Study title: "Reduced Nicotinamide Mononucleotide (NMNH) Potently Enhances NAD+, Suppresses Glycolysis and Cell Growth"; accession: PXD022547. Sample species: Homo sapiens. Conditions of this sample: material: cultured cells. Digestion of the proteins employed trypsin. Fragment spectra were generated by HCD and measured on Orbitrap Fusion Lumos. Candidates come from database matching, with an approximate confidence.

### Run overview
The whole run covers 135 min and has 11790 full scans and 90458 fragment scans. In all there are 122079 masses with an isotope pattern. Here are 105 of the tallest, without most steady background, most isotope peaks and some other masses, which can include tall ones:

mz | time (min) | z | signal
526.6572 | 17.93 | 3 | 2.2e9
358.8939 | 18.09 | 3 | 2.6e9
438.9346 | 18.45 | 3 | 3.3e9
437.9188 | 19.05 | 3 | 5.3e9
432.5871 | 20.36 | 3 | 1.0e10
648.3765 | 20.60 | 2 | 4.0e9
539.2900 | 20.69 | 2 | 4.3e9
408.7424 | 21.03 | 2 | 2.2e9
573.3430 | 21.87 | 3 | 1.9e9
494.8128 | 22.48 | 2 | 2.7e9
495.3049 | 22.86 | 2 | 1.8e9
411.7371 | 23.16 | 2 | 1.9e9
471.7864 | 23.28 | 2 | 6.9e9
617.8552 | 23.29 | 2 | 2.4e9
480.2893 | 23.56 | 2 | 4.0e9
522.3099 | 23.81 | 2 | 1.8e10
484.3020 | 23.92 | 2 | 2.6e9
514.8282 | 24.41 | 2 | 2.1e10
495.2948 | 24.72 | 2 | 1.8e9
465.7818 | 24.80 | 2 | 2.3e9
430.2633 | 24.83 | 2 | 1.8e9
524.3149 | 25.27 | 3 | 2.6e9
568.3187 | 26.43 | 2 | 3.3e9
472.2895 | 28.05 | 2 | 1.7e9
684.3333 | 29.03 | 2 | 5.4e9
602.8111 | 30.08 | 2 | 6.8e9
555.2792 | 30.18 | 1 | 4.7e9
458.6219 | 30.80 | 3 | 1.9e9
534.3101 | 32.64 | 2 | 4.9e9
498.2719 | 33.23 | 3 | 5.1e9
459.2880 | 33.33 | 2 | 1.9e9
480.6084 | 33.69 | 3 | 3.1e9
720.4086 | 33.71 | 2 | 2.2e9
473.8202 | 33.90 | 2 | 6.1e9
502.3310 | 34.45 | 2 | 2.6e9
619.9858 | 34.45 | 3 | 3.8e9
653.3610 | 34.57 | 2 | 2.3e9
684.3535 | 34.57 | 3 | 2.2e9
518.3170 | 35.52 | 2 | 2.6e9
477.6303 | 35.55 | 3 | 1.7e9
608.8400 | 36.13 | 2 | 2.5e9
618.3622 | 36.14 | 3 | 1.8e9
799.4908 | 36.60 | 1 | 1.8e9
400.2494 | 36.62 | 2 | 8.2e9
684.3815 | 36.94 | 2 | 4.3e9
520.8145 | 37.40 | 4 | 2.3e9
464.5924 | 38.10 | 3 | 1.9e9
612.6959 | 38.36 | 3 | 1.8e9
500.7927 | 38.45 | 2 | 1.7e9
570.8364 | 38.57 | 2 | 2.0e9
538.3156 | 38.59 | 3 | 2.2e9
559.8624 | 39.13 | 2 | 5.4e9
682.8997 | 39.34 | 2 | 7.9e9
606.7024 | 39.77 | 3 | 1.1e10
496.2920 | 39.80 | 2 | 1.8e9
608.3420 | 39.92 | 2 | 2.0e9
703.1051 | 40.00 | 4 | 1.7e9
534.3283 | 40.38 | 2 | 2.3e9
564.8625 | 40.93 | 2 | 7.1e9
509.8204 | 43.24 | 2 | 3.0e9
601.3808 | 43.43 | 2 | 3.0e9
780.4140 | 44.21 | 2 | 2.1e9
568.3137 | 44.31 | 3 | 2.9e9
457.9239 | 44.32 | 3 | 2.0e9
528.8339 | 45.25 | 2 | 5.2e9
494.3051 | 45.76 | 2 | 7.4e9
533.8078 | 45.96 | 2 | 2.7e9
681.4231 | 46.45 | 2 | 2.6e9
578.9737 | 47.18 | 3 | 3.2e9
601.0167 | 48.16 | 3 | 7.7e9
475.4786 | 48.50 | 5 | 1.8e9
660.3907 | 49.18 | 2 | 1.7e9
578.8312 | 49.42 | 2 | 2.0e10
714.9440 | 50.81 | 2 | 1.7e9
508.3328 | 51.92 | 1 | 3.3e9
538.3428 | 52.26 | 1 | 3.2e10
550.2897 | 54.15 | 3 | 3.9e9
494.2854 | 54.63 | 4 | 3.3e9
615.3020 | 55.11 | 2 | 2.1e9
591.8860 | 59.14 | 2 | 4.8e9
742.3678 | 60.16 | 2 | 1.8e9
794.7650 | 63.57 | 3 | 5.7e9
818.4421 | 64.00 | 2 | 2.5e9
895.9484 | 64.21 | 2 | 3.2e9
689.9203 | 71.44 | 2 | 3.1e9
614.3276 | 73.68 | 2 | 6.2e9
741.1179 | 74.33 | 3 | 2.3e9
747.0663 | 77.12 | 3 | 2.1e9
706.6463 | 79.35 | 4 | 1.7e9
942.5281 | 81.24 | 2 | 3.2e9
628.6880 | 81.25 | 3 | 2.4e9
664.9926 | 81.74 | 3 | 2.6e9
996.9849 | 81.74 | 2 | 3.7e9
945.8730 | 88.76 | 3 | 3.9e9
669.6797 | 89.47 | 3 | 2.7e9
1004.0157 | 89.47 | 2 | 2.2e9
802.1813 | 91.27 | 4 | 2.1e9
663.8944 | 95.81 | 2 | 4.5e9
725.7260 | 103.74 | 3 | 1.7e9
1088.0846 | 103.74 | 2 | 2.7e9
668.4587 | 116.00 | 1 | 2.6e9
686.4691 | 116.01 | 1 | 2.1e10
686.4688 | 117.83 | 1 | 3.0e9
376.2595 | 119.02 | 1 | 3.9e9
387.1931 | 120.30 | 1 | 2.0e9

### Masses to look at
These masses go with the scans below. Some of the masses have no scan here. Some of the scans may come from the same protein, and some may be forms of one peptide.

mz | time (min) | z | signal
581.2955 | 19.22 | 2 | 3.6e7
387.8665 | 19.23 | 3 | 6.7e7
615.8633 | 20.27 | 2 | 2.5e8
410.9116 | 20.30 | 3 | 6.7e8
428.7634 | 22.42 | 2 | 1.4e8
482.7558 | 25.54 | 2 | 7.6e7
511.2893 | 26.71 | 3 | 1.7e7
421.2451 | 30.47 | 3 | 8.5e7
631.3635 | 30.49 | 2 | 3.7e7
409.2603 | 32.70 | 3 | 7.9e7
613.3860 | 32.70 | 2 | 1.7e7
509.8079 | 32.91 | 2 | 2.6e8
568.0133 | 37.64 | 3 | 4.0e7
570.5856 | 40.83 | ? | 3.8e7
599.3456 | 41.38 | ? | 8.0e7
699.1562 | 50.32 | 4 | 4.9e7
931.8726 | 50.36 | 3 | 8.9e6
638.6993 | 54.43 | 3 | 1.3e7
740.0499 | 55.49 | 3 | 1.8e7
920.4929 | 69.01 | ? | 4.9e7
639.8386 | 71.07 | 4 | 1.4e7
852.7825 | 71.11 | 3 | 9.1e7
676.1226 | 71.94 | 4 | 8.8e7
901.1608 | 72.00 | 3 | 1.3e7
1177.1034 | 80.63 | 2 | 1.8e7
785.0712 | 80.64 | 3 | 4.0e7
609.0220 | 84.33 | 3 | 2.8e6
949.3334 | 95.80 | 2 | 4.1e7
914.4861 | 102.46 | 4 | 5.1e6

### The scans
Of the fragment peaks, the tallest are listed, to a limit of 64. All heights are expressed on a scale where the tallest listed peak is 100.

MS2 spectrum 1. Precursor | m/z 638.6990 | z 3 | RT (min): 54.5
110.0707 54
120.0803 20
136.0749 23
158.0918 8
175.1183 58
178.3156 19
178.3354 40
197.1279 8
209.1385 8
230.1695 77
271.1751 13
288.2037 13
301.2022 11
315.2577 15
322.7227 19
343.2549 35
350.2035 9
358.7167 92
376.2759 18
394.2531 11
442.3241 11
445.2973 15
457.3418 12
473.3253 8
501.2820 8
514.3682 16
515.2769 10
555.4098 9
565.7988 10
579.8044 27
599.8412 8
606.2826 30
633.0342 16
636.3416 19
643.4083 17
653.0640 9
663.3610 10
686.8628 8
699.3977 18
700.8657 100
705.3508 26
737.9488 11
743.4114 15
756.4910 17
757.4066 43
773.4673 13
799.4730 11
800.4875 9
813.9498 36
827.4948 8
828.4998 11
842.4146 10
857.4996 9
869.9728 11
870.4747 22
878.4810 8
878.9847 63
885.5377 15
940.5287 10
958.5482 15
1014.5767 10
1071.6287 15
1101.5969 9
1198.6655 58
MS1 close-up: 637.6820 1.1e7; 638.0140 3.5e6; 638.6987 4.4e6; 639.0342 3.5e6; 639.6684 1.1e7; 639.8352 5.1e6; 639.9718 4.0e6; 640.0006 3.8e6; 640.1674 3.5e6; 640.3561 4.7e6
Best match: SK(+229.16)RDPSEEIEILLR, 0.99
Protein: Ribosomal protein S6 kinase alpha-1 (RPS6KA1, Q15418) (or a close relative)
Marked peaks: y_1-NH3 = 158.0918, y_1 = 175.1183, tag ion = 230.1695, y_2-NH3 = 271.1751, y_2 = 288.2037, b_3++ = 301.2022, b_4-NH3++ = 350.2035, b_4++ = 358.7167, b_2 = 445.2973, y_4 = 514.3682, b_7++ = 515.2769, b_8++ = 579.8044, y_10++ = 599.8412, precursor-NH3+++ = 633.0342, b_9++ = 636.3416, y_5 = 643.4083, b_4-NH3 = 699.3977, b_10++ = 700.8657, y_6 = 756.4910, b_11++ = 757.4066, b_12++ = 813.9498, b_13++ = 870.4747, y_7 = 885.5377, y_8 = 1014.5767, y_9 = 1101.5969, y_10 = 1198.6655

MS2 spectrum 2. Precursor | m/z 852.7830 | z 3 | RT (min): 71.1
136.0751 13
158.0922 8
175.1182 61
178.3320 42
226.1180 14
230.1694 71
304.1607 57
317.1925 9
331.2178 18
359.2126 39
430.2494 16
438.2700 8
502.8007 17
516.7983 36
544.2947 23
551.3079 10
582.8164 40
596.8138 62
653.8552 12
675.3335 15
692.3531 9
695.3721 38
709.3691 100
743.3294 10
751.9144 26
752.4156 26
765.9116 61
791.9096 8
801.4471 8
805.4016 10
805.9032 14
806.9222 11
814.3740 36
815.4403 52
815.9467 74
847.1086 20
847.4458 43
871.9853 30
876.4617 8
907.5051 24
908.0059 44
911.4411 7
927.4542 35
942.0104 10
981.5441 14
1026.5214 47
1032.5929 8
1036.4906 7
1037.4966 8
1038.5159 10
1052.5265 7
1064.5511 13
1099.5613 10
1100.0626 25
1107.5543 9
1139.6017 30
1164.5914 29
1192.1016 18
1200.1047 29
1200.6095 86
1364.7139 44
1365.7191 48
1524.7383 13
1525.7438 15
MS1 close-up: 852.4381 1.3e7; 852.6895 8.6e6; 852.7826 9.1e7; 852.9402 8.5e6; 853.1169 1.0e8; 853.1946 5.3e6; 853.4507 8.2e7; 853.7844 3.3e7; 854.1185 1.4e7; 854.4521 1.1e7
Best match: (+229.16)-EANMK(+229.16)C(+57.02)PQIVIAFYEER, 0.99
Protein: Chromobox protein homolog 3 (CBX3, Q13185)
Marked peaks: Imm-Y = 136.0751, y_1-NH3 = 158.0922, y_1 = 175.1182, int PQ = 226.1180, tag ion = 230.1694, y_2 = 304.1607, a_1 = 331.2178, b_1 = 359.2126, b_2 = 430.2494, int PQIV = 438.2700, b_5++ = 516.7983, b_3 = 544.2947, b_6++ = 596.8138, b_4 = 675.3335, b_8++ = 709.3691, y_5 = 743.3294, b_9++ = 765.9116, b_10-NH3++ = 806.9222, y_6 = 814.3740, b_10++ = 815.4403, b_10++ isotope = 815.9467, precursor-NH3+++ = 847.1086, precursor-NH3+++ isotope = 847.4458, b_11++ = 871.9853, b_12++ = 907.5051, b_12++ isotope = 908.0059, y_7 = 927.4542, y_8 = 1026.5214, b_5 = 1032.5929, y_16++ = 1099.5613, y_16++ isotope = 1100.0626, y_9 = 1139.6017, y_11 = 1364.7139, y_11 isotope = 1365.7191, y_12 = 1524.7383, y_12 isotope = 1525.7438

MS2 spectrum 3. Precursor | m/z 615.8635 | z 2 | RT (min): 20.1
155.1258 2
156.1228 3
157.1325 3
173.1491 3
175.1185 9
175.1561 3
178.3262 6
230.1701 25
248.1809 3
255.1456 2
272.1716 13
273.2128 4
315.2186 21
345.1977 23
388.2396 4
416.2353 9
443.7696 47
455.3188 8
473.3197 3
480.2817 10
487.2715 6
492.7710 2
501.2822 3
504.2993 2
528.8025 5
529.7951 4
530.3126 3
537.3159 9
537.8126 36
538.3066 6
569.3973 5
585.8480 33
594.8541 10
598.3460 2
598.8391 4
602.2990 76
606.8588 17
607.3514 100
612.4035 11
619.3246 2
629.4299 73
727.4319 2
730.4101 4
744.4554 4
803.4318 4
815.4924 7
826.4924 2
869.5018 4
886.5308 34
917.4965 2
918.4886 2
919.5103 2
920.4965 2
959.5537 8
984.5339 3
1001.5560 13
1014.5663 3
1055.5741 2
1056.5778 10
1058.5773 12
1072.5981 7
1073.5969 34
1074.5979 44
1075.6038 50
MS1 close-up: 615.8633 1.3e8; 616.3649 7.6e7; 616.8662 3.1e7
Best match: (+229.16)-DAADK(+229.16)PR, 0.99
Protein: Chromobox protein homolog 3 (CBX3, Q13185)
Marked peaks: y_1 = 175.1185, tag ion = 230.1701, y_2-NH3 = 255.1456, y_2 = 272.1716, b_1 = 345.1977, a_2 = 388.2396, b_2 = 416.2353, y_6++ = 443.7696, int K(+229.16)P = 455.3188, b_5++ = 480.2817, b_3 = 487.2715, b_6++ = 528.8025, b_4 = 602.2990, precursor-H2O++ = 606.8588, precursor-NH3++ = 607.3514, y_3-NH3 = 612.4035, y_3 = 629.4299, y_4-NH3 = 727.4319, y_4 = 744.4554, y_5 = 815.4924, y_6-NH3 = 869.5018, y_6 = 886.5308, b_5 = 959.5537

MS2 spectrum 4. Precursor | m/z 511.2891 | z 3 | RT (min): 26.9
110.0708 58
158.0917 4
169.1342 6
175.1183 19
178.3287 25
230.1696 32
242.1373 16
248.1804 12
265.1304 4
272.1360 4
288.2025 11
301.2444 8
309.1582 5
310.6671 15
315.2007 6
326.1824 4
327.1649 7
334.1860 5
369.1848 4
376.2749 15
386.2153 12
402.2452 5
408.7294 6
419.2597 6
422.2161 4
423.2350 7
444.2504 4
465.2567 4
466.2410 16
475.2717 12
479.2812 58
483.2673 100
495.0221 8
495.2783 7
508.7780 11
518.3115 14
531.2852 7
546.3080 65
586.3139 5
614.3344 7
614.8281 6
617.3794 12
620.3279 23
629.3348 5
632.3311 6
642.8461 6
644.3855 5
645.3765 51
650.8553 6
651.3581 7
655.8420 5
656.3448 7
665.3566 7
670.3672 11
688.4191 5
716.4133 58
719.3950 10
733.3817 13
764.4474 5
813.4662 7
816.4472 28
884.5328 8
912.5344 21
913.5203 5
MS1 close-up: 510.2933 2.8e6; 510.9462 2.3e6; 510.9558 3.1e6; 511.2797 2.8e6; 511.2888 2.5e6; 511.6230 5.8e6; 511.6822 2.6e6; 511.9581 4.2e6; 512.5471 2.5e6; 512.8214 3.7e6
Best match: (+229.16)-TGSAVAPVHPPNR, 0.99
Protein: Proline-, glutamic acid- and leucine-rich protein 1 (PELP1, Q8IZL8)
Marked peaks: Imm-H = 110.0708, y_1-NH3 = 158.0917, y_1 = 175.1183, tag ion = 230.1696, y_4++ = 242.1373, y_2-NH3 = 272.1360, int PPN = 309.1582, y_5++ = 310.6671, int PVH = 334.1860, y_3-NH3 = 369.1848, y_3 = 386.2153, y_7++ = 408.7294, y_8++ = 444.2504, y_4-H2O = 465.2567, y_4-NH3 = 466.2410, b_3 = 475.2717, y_4 = 483.2673, a_4 = 518.3115, b_4 = 546.3080, a_5 = 617.3794, y_5 = 620.3279, b_5 = 645.3765, b_12-H2O++ = 670.3672, a_6 = 688.4191, b_6 = 716.4133, y_6 = 719.3950, b_7 = 813.4662, y_7 = 816.4472, b_8 = 912.5344

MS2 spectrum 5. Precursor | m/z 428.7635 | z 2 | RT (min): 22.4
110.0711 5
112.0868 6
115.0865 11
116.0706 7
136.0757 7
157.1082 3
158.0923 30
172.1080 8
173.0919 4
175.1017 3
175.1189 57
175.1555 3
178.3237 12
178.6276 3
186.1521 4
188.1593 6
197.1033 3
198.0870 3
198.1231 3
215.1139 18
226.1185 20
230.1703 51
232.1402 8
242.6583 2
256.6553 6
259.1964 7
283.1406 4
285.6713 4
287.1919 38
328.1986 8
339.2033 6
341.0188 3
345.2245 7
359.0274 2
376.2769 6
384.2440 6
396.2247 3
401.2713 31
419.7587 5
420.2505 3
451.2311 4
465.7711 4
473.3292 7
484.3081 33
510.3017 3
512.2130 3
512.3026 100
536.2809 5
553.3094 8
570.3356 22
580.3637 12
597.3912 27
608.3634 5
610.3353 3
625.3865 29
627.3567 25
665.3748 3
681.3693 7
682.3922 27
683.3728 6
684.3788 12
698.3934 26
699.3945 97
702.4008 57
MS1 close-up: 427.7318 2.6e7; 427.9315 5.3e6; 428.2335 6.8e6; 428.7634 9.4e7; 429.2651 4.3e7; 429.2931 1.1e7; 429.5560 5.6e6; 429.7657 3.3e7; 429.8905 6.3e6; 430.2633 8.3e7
Best match: (+229.16)-GPAGIGR, 0.60; alternatively (+229.16)-GPAGLGR, 0.30
The I/L forms fit the peaks equally well.
Protein: Mitochondrial inner membrane m-AAA protease component AFG3L2 (AFG3L2, Q9Y4W6) (or a close relative)
Marked peaks (first sequence): Imm-R-NH3 = 112.0868, y_1-H2O = 157.1082, y_1-NH3 = 158.0923, y_1 = 175.1189, y_2-NH3 = 215.1139, int PAG = 226.1185, tag ion = 230.1703, y_2 = 232.1402, a_1 = 259.1964, y_6++ = 285.6713, b_1 = 287.1919, y_3-NH3 = 328.1986, int PAGI = 339.2033, y_3 = 345.2245, b_2 = 384.2440, int PAGIG = 396.2247, precursor-H2O++ = 419.7587, precursor-NH3++ = 420.2505, a_4 = 484.3081, b_4 = 512.3026, y_6-NH3 = 553.3094, y_6 = 570.3356, a_5 = 597.3912, b_5 = 625.3865

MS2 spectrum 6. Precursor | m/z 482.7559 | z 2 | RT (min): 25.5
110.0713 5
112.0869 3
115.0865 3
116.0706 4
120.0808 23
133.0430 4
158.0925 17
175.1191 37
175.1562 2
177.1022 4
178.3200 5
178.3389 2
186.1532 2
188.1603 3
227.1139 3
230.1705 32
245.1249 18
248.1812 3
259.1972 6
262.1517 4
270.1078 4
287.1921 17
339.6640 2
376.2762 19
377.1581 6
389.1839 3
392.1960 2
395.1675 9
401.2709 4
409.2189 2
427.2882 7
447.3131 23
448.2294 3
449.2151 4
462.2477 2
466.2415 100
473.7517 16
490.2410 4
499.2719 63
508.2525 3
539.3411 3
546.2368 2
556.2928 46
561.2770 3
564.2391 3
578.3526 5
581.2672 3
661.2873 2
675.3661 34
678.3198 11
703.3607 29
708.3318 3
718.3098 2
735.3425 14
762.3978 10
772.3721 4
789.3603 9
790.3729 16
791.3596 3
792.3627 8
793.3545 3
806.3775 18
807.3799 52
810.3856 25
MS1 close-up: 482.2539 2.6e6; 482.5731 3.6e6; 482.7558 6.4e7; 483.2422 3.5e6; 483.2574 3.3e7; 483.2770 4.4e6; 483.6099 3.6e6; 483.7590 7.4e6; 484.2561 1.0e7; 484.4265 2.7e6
Best match: (+229.16)-GPDGFSR, 0.99
Protein: Gem-associated protein 7 (GEMIN7, Q9H840)
Marked peaks: Imm-R-NH3 = 112.0869, Imm-F = 120.0808, y_1-NH3 = 158.0925, y_1 = 175.1191, tag ion = 230.1705, y_2-NH3 = 245.1249, a_1 = 259.1972, y_2 = 262.1517, int PDG = 270.1078, b_1 = 287.1921, y_6++ = 339.6640, y_3-NH3 = 392.1960, y_3 = 409.2189, y_4-H2O = 448.2294, y_4-NH3 = 449.2151, y_4 = 466.2415, precursor-H2O++ = 473.7517, b_3 = 499.2719, b_4 = 556.2928, y_5-NH3 = 564.2391, y_5 = 581.2672, a_5 = 675.3661, y_6 = 678.3198, b_5 = 703.3607

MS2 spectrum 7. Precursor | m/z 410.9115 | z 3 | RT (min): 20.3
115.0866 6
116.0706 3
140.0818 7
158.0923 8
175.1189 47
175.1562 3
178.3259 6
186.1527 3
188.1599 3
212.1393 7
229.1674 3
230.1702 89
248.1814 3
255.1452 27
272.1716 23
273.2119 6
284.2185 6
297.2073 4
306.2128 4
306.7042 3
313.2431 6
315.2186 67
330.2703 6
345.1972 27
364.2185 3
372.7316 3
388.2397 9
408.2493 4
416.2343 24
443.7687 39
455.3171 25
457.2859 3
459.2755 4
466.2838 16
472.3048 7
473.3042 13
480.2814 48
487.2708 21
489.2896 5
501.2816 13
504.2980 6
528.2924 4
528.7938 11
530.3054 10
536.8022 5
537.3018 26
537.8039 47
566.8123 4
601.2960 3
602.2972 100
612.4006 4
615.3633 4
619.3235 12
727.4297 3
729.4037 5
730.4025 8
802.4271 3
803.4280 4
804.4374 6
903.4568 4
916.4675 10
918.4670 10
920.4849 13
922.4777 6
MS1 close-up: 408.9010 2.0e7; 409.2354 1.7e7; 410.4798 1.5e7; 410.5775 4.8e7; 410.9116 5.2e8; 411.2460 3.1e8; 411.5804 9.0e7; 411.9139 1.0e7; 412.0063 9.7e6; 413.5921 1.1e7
Same neutral mass as scan 3, in a different charge state and at about the same time. Recurring here: scan 3's b_1, b_2, b_3, b_4, b_5++, y_1, y_2 and y_6++.
Best match: (+229.16)-DAADK(+229.16)PR, 0.99
Protein: Chromobox protein homolog 3 (CBX3, Q13185)
Marked peaks: y_1-NH3 = 158.0923, y_1 = 175.1189, tag ion = 230.1702, y_2-NH3 = 255.1452, y_2 = 272.1716, y_3-NH3++ = 306.7042, y_3++ = 315.2186, b_1 = 345.1972, y_4-NH3++ = 364.2185, y_4++ = 372.7316, a_2 = 388.2397, y_5++ = 408.2493, b_2 = 416.2343, y_6++ = 443.7687, int K(+229.16)P = 455.3171, a_3 = 459.2755, b_5++ = 480.2814, b_3 = 487.2708, b_4 = 602.2972, y_3-NH3 = 612.4006, int AADK(+229.16) = 615.3633, y_4-NH3 = 727.4297

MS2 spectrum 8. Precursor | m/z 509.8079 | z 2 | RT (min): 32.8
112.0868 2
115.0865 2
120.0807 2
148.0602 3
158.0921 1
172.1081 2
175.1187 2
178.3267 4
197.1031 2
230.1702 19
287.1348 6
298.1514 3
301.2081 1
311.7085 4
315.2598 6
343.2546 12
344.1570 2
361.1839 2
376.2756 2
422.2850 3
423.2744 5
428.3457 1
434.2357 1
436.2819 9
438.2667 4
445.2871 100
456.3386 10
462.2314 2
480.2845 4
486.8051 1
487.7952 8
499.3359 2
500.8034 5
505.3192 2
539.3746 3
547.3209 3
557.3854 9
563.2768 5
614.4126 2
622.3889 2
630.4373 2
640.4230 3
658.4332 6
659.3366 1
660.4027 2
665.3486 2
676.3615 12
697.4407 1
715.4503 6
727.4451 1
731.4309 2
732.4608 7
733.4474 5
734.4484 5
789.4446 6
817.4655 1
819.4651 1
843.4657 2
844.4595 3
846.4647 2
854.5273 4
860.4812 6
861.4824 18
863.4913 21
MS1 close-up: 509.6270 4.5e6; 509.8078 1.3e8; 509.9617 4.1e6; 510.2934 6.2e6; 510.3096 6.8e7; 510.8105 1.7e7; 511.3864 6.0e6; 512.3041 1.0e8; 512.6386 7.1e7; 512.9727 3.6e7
Best match: (+229.16)-LLTTGRE, 0.99
Protein: Vacuolar protein sorting-associated protein VTA1 homolog (VTA1, Q9NP79)
Marked peaks: Imm-R-NH3 = 112.0868, y_1 = 148.0602, tag ion = 230.1702, y_2-NH3 = 287.1348, a_1 = 315.2598, b_1 = 343.2546, y_3-NH3 = 344.1570, y_3 = 361.1839, a_2 = 428.3457, b_6++ = 436.2819, b_2 = 456.3386, y_4 = 462.2314, precursor-H2O++ = 500.8034, b_3-H2O = 539.3746, b_3 = 557.3854, y_5 = 563.2768, a_4 = 630.4373, b_4-H2O = 640.4230, b_4 = 658.4332, y_6-NH3 = 659.3366, y_6 = 676.3615, b_5-H2O = 697.4407, b_5 = 715.4503, b_6-NH3 = 854.5273

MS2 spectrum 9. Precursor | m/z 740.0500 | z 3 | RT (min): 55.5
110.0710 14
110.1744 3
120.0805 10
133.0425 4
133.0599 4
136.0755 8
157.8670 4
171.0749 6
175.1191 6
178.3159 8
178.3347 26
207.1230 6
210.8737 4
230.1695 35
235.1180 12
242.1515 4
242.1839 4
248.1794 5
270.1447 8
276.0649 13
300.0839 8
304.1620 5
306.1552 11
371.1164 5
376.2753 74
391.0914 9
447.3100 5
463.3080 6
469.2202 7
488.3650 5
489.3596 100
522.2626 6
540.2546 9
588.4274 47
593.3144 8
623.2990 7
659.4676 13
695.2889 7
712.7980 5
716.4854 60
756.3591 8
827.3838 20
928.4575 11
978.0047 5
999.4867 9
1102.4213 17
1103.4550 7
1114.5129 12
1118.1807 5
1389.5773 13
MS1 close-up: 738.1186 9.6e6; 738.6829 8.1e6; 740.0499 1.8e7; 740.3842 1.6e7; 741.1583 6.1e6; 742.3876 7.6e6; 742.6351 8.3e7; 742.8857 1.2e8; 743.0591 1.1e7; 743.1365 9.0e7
Best match: STVPHAYATADC(+57.02)DLGAVLK(+229.16), 0.99
Protein: Pyruvate dehydrogenase protein X component, mitochondrial (PDHX, O00330)
Marked peaks: Imm-H = 110.0710, Imm-C(cam) = 133.0425, Imm-Y = 136.0755, b_2-H2O = 171.0749, int PH-CO = 207.1230, tag ion = 230.1695, int PH = 235.1180, int LGA = 242.1515, b_3-H2O = 270.1447, int DC(+57.02) = 276.0649, int PHA = 306.1552, y_1 = 376.2753, int DC(+57.02)D = 391.0914, int PHAY = 469.2202, y_2 = 489.3596, b_5 = 522.2626, int PHAYA = 540.2546, y_3 = 588.4274, y_4 = 659.4676, b_13++ = 695.2889, y_5 = 716.4854, b_7 = 756.3591, b_9 = 928.4575, b_10 = 999.4867, b_11 = 1114.5129, b_13 = 1389.5773

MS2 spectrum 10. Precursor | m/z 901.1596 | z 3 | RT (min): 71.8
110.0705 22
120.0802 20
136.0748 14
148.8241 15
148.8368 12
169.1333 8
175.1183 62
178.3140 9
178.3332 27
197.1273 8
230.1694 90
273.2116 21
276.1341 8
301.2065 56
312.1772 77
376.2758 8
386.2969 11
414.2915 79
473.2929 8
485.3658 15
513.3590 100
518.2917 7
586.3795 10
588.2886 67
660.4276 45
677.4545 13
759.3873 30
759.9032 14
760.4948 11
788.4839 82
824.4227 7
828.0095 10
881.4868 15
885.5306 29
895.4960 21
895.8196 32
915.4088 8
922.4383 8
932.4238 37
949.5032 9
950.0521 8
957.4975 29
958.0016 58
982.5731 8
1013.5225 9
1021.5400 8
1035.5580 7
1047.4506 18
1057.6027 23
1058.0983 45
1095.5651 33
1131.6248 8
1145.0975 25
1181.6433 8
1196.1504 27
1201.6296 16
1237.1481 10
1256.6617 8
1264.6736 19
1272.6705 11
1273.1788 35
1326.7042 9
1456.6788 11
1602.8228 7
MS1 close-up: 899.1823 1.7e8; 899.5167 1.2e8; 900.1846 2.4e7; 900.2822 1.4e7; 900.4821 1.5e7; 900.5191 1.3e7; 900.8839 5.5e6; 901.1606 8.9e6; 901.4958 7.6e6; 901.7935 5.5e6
Best match: (+229.16)-ALVFQPVAELK(+229.16)DQTDFEHR, 0.99
Protein: ATP-dependent 6-phosphofructokinase, muscle type (PFKM, P08237)
Marked peaks: Imm-H = 110.0705, Imm-F = 120.0802, int PV-CO = 169.1333, y_1 = 175.1183, int PV = 197.1273, tag ion = 230.1694, a_1 = 273.2116, int FQ = 276.1341, b_1 = 301.2065, y_2 = 312.1772, a_2 = 386.2969, b_2 = 414.2915, int K(+229.16)D = 473.2929, a_3 = 485.3658, b_3 = 513.3590, int LK(+229.16)D = 586.3795, y_4 = 588.2886, b_4 = 660.4276, y_10++ = 759.3873, a_5 = 760.4948, b_5 = 788.4839, b_11++ = 828.0095, b_6 = 885.5306, precursor-NH3+++ = 895.4960, y_7 = 932.4238, y_14++ = 957.4975, y_14++ isotope = 958.0016, y_15++ = 1021.5400, y_8 = 1047.4506, b_15++ = 1057.6027, b_15++ isotope = 1058.0983

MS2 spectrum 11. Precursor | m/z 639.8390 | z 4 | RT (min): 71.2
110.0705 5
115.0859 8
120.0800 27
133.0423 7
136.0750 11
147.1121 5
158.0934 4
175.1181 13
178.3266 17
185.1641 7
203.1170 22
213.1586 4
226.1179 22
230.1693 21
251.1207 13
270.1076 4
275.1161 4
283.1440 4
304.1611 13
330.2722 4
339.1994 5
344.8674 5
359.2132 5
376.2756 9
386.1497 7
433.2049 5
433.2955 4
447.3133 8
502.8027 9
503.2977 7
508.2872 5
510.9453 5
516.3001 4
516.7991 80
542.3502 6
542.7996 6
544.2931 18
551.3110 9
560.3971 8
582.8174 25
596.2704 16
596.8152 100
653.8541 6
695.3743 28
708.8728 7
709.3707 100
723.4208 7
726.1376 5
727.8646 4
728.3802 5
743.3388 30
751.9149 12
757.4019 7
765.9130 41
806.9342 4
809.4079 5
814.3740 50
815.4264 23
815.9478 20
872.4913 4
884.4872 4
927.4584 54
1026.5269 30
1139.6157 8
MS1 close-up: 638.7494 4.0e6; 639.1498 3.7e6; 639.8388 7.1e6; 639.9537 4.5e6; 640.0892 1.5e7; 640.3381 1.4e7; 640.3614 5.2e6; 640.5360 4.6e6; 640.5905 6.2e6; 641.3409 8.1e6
Same neutral mass as scan 2, in a different charge state and at about the same time. Recurring here: scan 2's b_9++, y_1, y_2, y_5, y_6, y_7, y_8 and y_9.
Best match: (+229.16)-EANMK(+229.16)C(+57.02)PQIVIAFYEER, 0.99
Protein: Chromobox protein homolog 3 (CBX3, Q13185)
Marked peaks: Imm-F = 120.0800, Imm-C(cam) = 133.0423, Imm-Y = 136.0750, y_1-NH3 = 158.0934, y_1 = 175.1181, int IV-CO = 185.1641, int IV = 213.1586, int PQ = 226.1179, tag ion = 230.1693, y_2 = 304.1611, b_1 = 359.2132, int C(+57.02)PQ = 386.1497, y_3 = 433.2049, b_5-NH3++ = 508.2872, a_3 = 516.3001, b_5++ = 516.7991, b_3 = 544.2931, y_4 = 596.2704, b_6++ = 596.8152, b_8++ = 709.3707, y_5 = 743.3388, b_9-NH3++ = 757.4019, b_9++ = 765.9130, b_10-NH3++ = 806.9342, y_6 = 814.3740, y_7 = 927.4584, y_8 = 1026.5269, y_9 = 1139.6157

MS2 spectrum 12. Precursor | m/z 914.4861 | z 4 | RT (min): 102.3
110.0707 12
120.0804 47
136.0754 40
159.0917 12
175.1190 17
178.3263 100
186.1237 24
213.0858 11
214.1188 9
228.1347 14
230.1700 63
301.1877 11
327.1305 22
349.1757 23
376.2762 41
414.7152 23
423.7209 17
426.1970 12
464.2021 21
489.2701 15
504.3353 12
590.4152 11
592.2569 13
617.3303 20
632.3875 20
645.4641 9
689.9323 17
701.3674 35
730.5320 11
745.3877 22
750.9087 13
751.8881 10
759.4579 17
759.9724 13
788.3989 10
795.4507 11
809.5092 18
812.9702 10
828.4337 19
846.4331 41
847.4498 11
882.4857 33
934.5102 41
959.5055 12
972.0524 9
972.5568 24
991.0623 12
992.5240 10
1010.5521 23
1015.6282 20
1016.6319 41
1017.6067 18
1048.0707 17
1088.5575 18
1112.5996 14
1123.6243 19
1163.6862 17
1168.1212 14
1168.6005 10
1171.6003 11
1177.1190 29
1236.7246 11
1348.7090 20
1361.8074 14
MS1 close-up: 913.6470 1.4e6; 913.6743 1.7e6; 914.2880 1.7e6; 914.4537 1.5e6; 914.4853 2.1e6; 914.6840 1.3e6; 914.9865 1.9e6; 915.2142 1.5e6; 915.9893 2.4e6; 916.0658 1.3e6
Best match: (+229.16)-C(+57.02)VQQTIETIEENIGWMDK(+229.16)NFDK(+229.16)IR, 0.99
Protein: Endoplasmic reticulum aminopeptidase 1 (ERAP1, Q9NZ08)
Marked peaks: Imm-F = 120.0804, Imm-W = 159.0917, y_1 = 175.1190, tag ion = 230.1700, b_2 = 489.2701, b_3 = 617.3303, y_3 = 645.4641, y_7++ = 689.9323, b_4 = 745.3877, y_9++ = 812.9702, b_5-H2O = 828.4337, b_5 = 846.4331, y_11++ = 934.5102, b_6 = 959.5055, y_12++ = 991.0623, y_13++ = 1048.0707, b_7 = 1088.5575, y_14++ = 1112.5996, y_15-H2O++ = 1168.1212, y_15-NH3++ = 1168.6005, b_8-H2O = 1171.6003, y_15++ = 1177.1190, y_18++ = 1348.7090, y_7-NH3 = 1361.8074

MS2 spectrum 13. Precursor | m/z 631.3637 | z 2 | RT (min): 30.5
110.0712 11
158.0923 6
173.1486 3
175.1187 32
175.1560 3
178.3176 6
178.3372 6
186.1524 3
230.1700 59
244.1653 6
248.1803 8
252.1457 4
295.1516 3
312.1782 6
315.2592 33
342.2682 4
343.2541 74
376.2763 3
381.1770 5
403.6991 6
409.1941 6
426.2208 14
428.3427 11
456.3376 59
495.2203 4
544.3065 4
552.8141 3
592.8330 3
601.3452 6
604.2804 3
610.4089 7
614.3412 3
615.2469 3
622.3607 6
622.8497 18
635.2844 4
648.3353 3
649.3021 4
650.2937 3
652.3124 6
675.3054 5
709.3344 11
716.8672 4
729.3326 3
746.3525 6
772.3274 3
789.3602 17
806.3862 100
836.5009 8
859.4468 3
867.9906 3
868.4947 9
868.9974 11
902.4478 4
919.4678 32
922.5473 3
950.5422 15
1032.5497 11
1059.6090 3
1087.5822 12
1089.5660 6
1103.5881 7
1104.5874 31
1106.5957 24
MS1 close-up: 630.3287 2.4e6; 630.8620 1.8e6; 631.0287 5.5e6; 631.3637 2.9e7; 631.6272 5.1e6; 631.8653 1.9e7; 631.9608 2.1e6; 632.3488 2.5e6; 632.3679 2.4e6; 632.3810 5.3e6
Best match: (+229.16)-LLPGPENHR, 0.99
Protein: Proline-, glutamic acid- and leucine-rich protein 1 (PELP1, Q8IZL8)
Marked peaks: Imm-H = 110.0712, y_1-NH3 = 158.0923, y_1 = 175.1187, tag ion = 230.1700, y_2-NH3 = 295.1516, y_2 = 312.1782, a_1 = 315.2592, b_1 = 343.2541, int PGPE = 381.1770, y_7++ = 403.6991, y_3-NH3 = 409.1941, y_3 = 426.2208, a_2 = 428.3427, b_2 = 456.3376, int PGPEN = 495.2203, b_8++ = 544.3065, b_4 = 610.4089, precursor-H2O++ = 622.3607, precursor-NH3++ = 622.8497, y_5-NH3 = 635.2844, y_5 = 652.3124, y_6 = 709.3344, y_7-NH3 = 789.3602, y_7 = 806.3862, b_6 = 836.5009, y_8-NH3 = 902.4478, y_8 = 919.4678, a_7 = 922.5473, b_7 = 950.5422

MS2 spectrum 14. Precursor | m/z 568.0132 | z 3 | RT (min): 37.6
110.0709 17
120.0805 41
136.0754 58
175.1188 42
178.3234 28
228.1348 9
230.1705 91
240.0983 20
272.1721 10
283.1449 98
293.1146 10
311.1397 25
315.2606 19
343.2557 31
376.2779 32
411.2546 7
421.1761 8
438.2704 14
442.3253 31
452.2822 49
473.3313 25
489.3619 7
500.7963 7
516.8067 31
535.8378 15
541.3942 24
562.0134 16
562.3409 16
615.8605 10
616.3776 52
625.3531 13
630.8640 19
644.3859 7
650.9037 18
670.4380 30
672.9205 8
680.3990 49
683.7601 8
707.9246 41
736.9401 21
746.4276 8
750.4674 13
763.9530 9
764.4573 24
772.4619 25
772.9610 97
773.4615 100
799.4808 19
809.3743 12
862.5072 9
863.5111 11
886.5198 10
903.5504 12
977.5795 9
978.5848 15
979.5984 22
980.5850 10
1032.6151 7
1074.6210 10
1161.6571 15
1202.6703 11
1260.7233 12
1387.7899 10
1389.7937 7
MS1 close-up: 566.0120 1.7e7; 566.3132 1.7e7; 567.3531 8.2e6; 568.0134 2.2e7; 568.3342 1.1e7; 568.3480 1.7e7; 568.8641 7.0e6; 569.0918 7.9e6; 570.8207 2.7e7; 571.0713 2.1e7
Best match: (+229.16)-IVVEEGSK(+229.16)NIR, 0.99
Protein: Pyruvate dehydrogenase protein X component, mitochondrial (PDHX, O00330)
Marked peaks: y_1 = 175.1188, tag ion = 230.1705, a_1 = 315.2606, b_1 = 343.2557, b_2 = 442.3253, y_6++ = 452.2822, y_7++ = 516.8067, b_3 = 541.3942, precursor-H2O+++ = 562.0134, precursor-NH3+++ = 562.3409, y_9++ = 630.8640, b_8++ = 650.9037, b_4 = 670.4380, y_10++ = 680.3990, b_9++ = 707.9246, b_10++ = 764.4573, b_5 = 799.4808, y_6 = 903.5504, y_7 = 1032.6151, y_8 = 1161.6571, y_9 = 1260.7233

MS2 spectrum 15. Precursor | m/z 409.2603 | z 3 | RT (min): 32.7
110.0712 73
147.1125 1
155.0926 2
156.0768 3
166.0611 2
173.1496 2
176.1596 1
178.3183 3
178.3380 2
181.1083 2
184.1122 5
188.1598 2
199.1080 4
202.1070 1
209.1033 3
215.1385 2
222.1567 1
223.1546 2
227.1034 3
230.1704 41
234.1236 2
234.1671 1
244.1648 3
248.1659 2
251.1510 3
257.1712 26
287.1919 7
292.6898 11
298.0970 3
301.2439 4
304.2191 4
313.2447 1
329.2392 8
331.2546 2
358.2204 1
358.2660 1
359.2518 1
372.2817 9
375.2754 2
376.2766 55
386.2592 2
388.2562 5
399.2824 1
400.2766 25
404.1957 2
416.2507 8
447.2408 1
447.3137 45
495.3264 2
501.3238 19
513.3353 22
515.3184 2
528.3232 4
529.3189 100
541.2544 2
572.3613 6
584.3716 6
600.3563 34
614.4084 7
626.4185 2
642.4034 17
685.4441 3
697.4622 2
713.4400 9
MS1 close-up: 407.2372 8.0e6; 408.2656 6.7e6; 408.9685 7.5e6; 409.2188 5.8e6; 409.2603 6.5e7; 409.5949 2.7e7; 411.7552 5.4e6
Best match: (+229.16)-VAEALHK(+229.16), 0.85
Protein: Putative monooxygenase p33MONOX (KIAA1191, Q96A73)
Marked peaks: Imm-H = 110.0712, int LH-CO = 223.1546, tag ion = 230.1704, int LH = 251.1510, y_2++ = 257.1712, a_1 = 301.2439, b_1 = 329.2392, y_1-H2O = 358.2660, y_1-NH3 = 359.2518, a_2 = 372.2817, y_1 = 376.2766, b_2 = 400.2766, y_2-H2O = 495.3264, a_3 = 501.3238, y_2 = 513.3353, b_3 = 529.3189, a_4 = 572.3613, b_4 = 600.3563, y_3 = 626.4185, a_5 = 685.4441, y_4 = 697.4622, b_5 = 713.4400

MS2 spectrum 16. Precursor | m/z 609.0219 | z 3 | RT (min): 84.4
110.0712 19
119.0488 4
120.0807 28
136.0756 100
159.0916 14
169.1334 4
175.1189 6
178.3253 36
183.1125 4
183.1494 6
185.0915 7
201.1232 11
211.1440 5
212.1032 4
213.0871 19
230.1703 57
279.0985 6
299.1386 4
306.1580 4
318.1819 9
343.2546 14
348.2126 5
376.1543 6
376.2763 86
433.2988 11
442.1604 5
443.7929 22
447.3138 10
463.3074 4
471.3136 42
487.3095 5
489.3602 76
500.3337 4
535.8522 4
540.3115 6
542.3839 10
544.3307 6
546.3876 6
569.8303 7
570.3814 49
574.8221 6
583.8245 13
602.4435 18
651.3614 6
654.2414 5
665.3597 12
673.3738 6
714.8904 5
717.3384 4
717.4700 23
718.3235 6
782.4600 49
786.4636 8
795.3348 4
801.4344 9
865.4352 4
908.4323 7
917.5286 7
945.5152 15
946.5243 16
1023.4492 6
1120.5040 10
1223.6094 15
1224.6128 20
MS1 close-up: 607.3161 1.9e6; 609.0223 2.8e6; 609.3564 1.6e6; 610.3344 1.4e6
Best match: (+229.16)-IQVPDYYDIIK(+229.16), 0.99
Protein: Bromodomain adjacent to zinc finger domain protein 1A (BAZ1A, Q9NRL2)
Marked peaks: Imm-Y = 136.0756, int PD-CO = 185.0915, int PD = 213.0871, tag ion = 230.1703, int DY = 279.0985, b_1 = 343.2546, y_1 = 376.2763, int DYY = 442.1604, b_2 = 471.3136, y_2 = 489.3602, a_3 = 542.3839, b_3 = 570.3814, y_3 = 602.4435, int PDYYD = 654.2414, y_4 = 717.4700, b_5 = 782.4600, a_6 = 917.5286, b_6 = 945.5152, b_6 isotope = 946.5243, b_8 = 1223.6094, b_8 isotope = 1224.6128

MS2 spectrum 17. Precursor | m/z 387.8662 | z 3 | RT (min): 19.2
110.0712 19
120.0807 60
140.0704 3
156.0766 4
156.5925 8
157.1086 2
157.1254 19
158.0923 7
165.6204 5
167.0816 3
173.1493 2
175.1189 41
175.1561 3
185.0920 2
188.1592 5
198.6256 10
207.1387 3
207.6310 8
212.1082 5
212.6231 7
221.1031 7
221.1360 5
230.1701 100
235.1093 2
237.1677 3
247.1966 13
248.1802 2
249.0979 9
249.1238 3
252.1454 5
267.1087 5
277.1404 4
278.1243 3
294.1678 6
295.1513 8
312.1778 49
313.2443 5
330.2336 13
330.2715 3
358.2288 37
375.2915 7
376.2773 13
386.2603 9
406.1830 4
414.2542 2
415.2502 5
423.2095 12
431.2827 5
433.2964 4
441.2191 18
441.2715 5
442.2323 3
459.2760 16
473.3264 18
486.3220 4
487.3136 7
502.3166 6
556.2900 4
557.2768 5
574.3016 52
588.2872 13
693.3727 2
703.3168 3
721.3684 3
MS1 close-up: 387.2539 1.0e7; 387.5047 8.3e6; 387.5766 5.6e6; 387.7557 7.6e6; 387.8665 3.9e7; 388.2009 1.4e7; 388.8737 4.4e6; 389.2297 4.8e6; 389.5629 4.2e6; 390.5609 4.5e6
Compared with scan 10, this peptide measures about 1539.88 Da lighter. Shared peaks include scan 10's y_1, y_2 and y_4.
Best match: (+229.16)-QTDFEHR, 0.99
Protein: ATP-dependent 6-phosphofructokinase, muscle type (PFKM, P08237) (or a close relative)
Marked peaks: Imm-H = 110.0712, Imm-F = 120.0807, y_2++ = 156.5925, y_1-H2O = 157.1086, y_1-NH3 = 158.0923, y_1 = 175.1189, y_3-H2O++ = 212.1082, tag ion = 230.1701, y_5+++ = 235.1093, int EH-H2O = 249.0979, int EH = 267.1087, y_2-H2O = 294.1678, y_2-NH3 = 295.1513, y_2 = 312.1778, a_1 = 330.2336, b_1 = 358.2288, y_3-H2O = 423.2095, a_2 = 431.2827, y_3 = 441.2191, b_2 = 459.2760, b_3-H2O = 556.2900, b_3-NH3 = 557.2768, b_3 = 574.3016, y_4 = 588.2872, a_4 = 693.3727, y_5 = 703.3168, b_4 = 721.3684

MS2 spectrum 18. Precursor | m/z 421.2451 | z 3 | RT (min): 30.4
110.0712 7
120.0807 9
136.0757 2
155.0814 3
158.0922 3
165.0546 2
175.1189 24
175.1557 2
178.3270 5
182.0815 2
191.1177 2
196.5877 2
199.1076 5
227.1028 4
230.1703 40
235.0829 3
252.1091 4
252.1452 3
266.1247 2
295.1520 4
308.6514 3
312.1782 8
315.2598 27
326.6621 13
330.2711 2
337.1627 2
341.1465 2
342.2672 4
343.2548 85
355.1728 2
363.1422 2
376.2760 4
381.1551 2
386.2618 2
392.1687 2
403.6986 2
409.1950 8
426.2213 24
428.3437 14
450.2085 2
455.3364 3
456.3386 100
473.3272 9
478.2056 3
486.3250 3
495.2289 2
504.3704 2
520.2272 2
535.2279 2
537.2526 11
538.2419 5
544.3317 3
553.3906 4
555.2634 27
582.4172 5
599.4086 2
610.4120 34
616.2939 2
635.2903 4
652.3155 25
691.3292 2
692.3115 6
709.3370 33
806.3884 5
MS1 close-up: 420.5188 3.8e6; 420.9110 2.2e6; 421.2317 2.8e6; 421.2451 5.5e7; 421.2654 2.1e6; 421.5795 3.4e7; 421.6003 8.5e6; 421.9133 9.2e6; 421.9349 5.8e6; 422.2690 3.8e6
The same neutral mass as scan 13, at another charge and at about the same time. The peaks in common include that scan's b_4, y_1, y_2, y_3, y_5, y_6, y_7 and y_7++.
Best match: (+229.16)-LLPGPENHR, 0.99
Protein: Proline-, glutamic acid- and leucine-rich protein 1 (PELP1, Q8IZL8)
Marked peaks: Imm-H = 110.0712, int PG = 155.0814, y_1-NH3 = 158.0922, y_1 = 175.1189, int PE-CO = 199.1076, int PE = 227.1028, tag ion = 230.1703, int NH = 252.1091, y_2-NH3 = 295.1520, y_2 = 312.1782, a_1 = 315.2598, y_5++ = 326.6621, int PEN = 341.1465, b_1 = 343.2548, y_6++ = 355.1728, y_7++ = 403.6986, y_3-NH3 = 409.1950, y_3 = 426.2213, a_2 = 428.3437, b_2 = 456.3386, int PENH = 478.2056, y_4-H2O = 537.2526, y_4-NH3 = 538.2419, b_3 = 553.3906, y_4 = 555.2634, a_4 = 582.4172, b_4 = 610.4120, y_5-NH3 = 635.2903, y_5 = 652.3155, y_6-H2O = 691.3292, y_6-NH3 = 692.3115, y_6 = 709.3370, y_7 = 806.3884

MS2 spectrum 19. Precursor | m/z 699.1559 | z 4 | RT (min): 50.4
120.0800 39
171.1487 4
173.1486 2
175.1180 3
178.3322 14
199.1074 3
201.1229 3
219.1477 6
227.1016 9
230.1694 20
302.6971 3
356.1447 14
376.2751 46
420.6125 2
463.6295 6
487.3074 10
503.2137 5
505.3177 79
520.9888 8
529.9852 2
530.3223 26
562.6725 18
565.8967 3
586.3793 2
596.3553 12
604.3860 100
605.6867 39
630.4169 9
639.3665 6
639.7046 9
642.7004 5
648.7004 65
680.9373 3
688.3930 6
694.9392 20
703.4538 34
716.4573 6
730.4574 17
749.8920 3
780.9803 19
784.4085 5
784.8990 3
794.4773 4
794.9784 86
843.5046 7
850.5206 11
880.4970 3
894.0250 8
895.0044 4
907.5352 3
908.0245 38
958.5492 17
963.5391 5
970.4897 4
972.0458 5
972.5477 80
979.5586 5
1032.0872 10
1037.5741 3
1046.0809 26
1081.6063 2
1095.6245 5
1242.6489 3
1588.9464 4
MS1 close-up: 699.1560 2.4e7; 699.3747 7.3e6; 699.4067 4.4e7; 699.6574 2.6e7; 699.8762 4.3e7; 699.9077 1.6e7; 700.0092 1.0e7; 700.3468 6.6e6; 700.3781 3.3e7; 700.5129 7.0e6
Best match: (+229.16)-SK(+229.16)K(+229.16)VEEAEPEEFVVEK(+229.16), 0.99
Protein: Chromobox protein homolog 3 (CBX3, Q13185)
Marked peaks: Imm-F = 120.0800, int EP-CO = 199.1074, int EP = 227.1016, tag ion = 230.1694, y_3++ = 302.6971, int EPE = 356.1447, y_1 = 376.2751, b_5+++ = 420.6125, b_6+++ = 463.6295, b_7+++ = 487.3074, int PEEF = 503.2137, y_2 = 505.3177, b_8+++ = 530.3223, b_9+++ = 562.6725, b_4++ = 565.8967, y_3-H2O = 586.3793, y_3 = 604.3860, b_10+++ = 605.6867, b_5++ = 630.4169, b_11+++ = 648.7004, b_6++ = 694.9392, y_4 = 703.4538, b_7++ = 730.4574, b_8++ = 794.9784, b_9++ = 843.5046, y_5 = 850.5206, b_10++ = 908.0245, b_11-H2O++ = 963.5391, b_11++ = 972.5477, y_6 = 979.5586, b_12-NH3++ = 1037.5741, b_12++ = 1046.0809, b_13++ = 1095.6245, b_8 = 1588.9464

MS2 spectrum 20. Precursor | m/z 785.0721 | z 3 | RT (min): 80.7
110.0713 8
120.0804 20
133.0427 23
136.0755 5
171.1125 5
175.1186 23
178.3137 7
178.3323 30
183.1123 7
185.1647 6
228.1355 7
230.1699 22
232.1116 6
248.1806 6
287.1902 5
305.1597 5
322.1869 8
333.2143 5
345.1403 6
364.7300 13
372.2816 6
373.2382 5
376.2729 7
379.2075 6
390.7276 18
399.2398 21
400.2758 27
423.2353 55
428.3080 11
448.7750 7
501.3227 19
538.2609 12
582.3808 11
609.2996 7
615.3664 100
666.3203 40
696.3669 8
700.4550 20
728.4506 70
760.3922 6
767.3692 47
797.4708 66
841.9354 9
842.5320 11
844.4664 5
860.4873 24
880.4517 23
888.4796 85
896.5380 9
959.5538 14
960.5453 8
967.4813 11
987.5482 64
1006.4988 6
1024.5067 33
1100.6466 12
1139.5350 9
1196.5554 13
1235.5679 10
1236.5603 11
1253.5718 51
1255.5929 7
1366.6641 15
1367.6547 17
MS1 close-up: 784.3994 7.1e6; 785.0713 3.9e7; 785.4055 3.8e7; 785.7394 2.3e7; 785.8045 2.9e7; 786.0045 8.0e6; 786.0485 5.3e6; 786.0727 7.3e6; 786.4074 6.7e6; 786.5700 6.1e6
Best match: (+229.16)-GITNLC(+57.02)VIGGDGSLTGADTFR, 0.99
Protein: ATP-dependent 6-phosphofructokinase, muscle type (PFKM, P08237)
Marked peaks: Imm-F = 120.0804, Imm-C(cam) = 133.0427, int IG = 171.1125, y_1 = 175.1186, int NL = 228.1355, tag ion = 230.1699, b_1 = 287.1902, y_2-NH3 = 305.1597, y_2 = 322.1869, int TGAD = 345.1403, a_2 = 372.2816, b_2 = 400.2758, y_3 = 423.2353, b_3 = 501.3227, y_4 = 538.2609, y_5 = 609.2996, b_4 = 615.3664, y_6 = 666.3203, a_5 = 700.4550, b_5 = 728.4506, y_7 = 767.3692, a_6 = 860.4873, y_8 = 880.4517, b_6 = 888.4796, a_7 = 959.5538, y_9 = 967.4813, b_7 = 987.5482, y_10-H2O = 1006.4988, y_10 = 1024.5067, y_11 = 1139.5350, y_12 = 1196.5554, y_13-H2O = 1235.5679, y_13-NH3 = 1236.5603, y_13 = 1253.5718, y_14 = 1366.6641

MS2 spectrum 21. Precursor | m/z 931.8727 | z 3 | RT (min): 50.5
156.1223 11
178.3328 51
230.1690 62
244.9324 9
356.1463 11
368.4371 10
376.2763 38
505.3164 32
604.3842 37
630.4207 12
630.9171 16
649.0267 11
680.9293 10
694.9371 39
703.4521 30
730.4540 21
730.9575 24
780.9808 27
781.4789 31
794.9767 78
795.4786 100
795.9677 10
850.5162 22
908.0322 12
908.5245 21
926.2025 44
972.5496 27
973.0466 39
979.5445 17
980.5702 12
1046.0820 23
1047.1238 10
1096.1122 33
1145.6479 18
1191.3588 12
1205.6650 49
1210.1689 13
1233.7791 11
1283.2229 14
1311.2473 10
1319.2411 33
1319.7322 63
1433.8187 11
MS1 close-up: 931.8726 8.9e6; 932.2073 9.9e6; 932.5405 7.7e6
Same neutral mass as scan 19, at another charge and at about the same time. The peaks in common include that scan's b_10++, b_11++, b_12++, y_1, y_2, y_3, y_4 and y_5.
Best match: (+229.16)-SK(+229.16)K(+229.16)VEEAEPEEFVVEK(+229.16), 0.99
Protein: Chromobox protein homolog 3 (CBX3, Q13185)
Marked peaks: tag ion = 230.1690, int EPE = 356.1463, y_1 = 376.2763, y_2 = 505.3164, y_3 = 604.3842, b_5++ = 630.4207, b_5++ isotope = 630.9171, b_6++ = 694.9371, y_4 = 703.4521, b_7++ = 730.4540, b_7++ isotope = 730.9575, b_8++ = 794.9767, b_8++ isotope = 795.4786, y_5 = 850.5162, b_10++ = 908.0322, precursor-NH3+++ = 926.2025, b_11++ = 972.5496, b_11++ isotope = 973.0466, b_12++ = 1046.0820, y_8 = 1205.6650

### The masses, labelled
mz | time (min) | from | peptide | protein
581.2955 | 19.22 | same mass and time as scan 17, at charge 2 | (+229.16)-QTDFEHR | PFKM (or a close relative)
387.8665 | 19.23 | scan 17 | (+229.16)-QTDFEHR | PFKM (or a close relative)
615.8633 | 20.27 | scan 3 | (+229.16)-DAADK(+229.16)PR | CBX3
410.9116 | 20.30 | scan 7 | (+229.16)-DAADK(+229.16)PR | CBX3
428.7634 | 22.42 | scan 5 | (+229.16)-GPAGIGR (I or L uncertain) | AFG3L2 (or a close relative)
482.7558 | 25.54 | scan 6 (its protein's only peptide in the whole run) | (+229.16)-GPDGFSR | GEMIN7 (rests on one peptide)
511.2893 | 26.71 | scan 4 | (+229.16)-TGSAVAPVHPPNR | PELP1
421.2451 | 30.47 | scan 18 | (+229.16)-LLPGPENHR | PELP1
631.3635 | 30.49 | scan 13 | (+229.16)-LLPGPENHR | PELP1
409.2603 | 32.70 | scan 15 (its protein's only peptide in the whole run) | (+229.16)-VAEALHK(+229.16) | KIAA1191 (rests on one peptide)
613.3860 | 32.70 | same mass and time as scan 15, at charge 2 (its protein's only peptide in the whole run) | (+229.16)-VAEALHK(+229.16) | KIAA1191 (rests on one peptide)
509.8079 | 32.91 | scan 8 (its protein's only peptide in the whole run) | (+229.16)-LLTTGRE | VTA1 (rests on one peptide)
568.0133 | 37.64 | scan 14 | (+229.16)-IVVEEGSK(+229.16)NIR | PDHX
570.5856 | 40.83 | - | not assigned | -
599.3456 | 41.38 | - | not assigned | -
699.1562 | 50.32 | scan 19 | (+229.16)-SK(+229.16)K(+229.16)VEEAEPEEFVVEK(+229.16) | CBX3
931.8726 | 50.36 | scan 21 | (+229.16)-SK(+229.16)K(+229.16)VEEAEPEEFVVEK(+229.16) | CBX3
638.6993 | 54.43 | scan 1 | SK(+229.16)RDPSEEIEILLR | RPS6KA1 (or a close relative)
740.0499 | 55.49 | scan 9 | STVPHAYATADC(+57.02)DLGAVLK(+229.16) | PDHX
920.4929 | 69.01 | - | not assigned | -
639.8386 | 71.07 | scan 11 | (+229.16)-EANMK(+229.16)C(+57.02)PQIVIAFYEER | CBX3
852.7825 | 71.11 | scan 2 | (+229.16)-EANMK(+229.16)C(+57.02)PQIVIAFYEER | CBX3
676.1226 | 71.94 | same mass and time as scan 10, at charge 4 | (+229.16)-ALVFQPVAELK(+229.16)DQTDFEHR | PFKM
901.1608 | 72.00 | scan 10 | (+229.16)-ALVFQPVAELK(+229.16)DQTDFEHR | PFKM
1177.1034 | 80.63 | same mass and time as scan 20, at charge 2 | (+229.16)-GITNLC(+57.02)VIGGDGSLTGADTFR | PFKM
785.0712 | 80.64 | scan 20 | (+229.16)-GITNLC(+57.02)VIGGDGSLTGADTFR | PFKM
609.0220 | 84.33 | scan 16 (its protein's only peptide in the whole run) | (+229.16)-IQVPDYYDIIK(+229.16) | BAZ1A (rests on one peptide)
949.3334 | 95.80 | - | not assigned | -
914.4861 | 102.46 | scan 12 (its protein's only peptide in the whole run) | (+229.16)-C(+57.02)VQQTIETIEENIGWMDK(+229.16)NFDK(+229.16)IR | ERAP1 (rests on one peptide)

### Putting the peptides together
- Scans 2, 3, 7, 11, 19 and 21: 3 peptides of Chromobox protein homolog 3 (CBX3, Q13185). These scans cover residues 19-34, 109-115 and 155-171 of its 183 residues.
- Scans 4, 13 and 18: 2 peptides of Proline-, glutamic acid- and leucine-rich protein 1 (PELP1, Q8IZL8). These scans cover residues 49-61 and 723-731 of its 1130 residues.
- Scans 9 and 14: 2 peptides of Pyruvate dehydrogenase protein X component, mitochondrial (PDHX, O00330). These scans cover residues 113-123 and 296-314 of its 501 residues.
- Scans 10, 17 and 20: 3 peptides of ATP-dependent 6-phosphofructokinase, muscle type (PFKM, P08237). These scans cover residues 109-129 and 717-735 of its 780 residues. 1 of the peptides could also come from a close relative.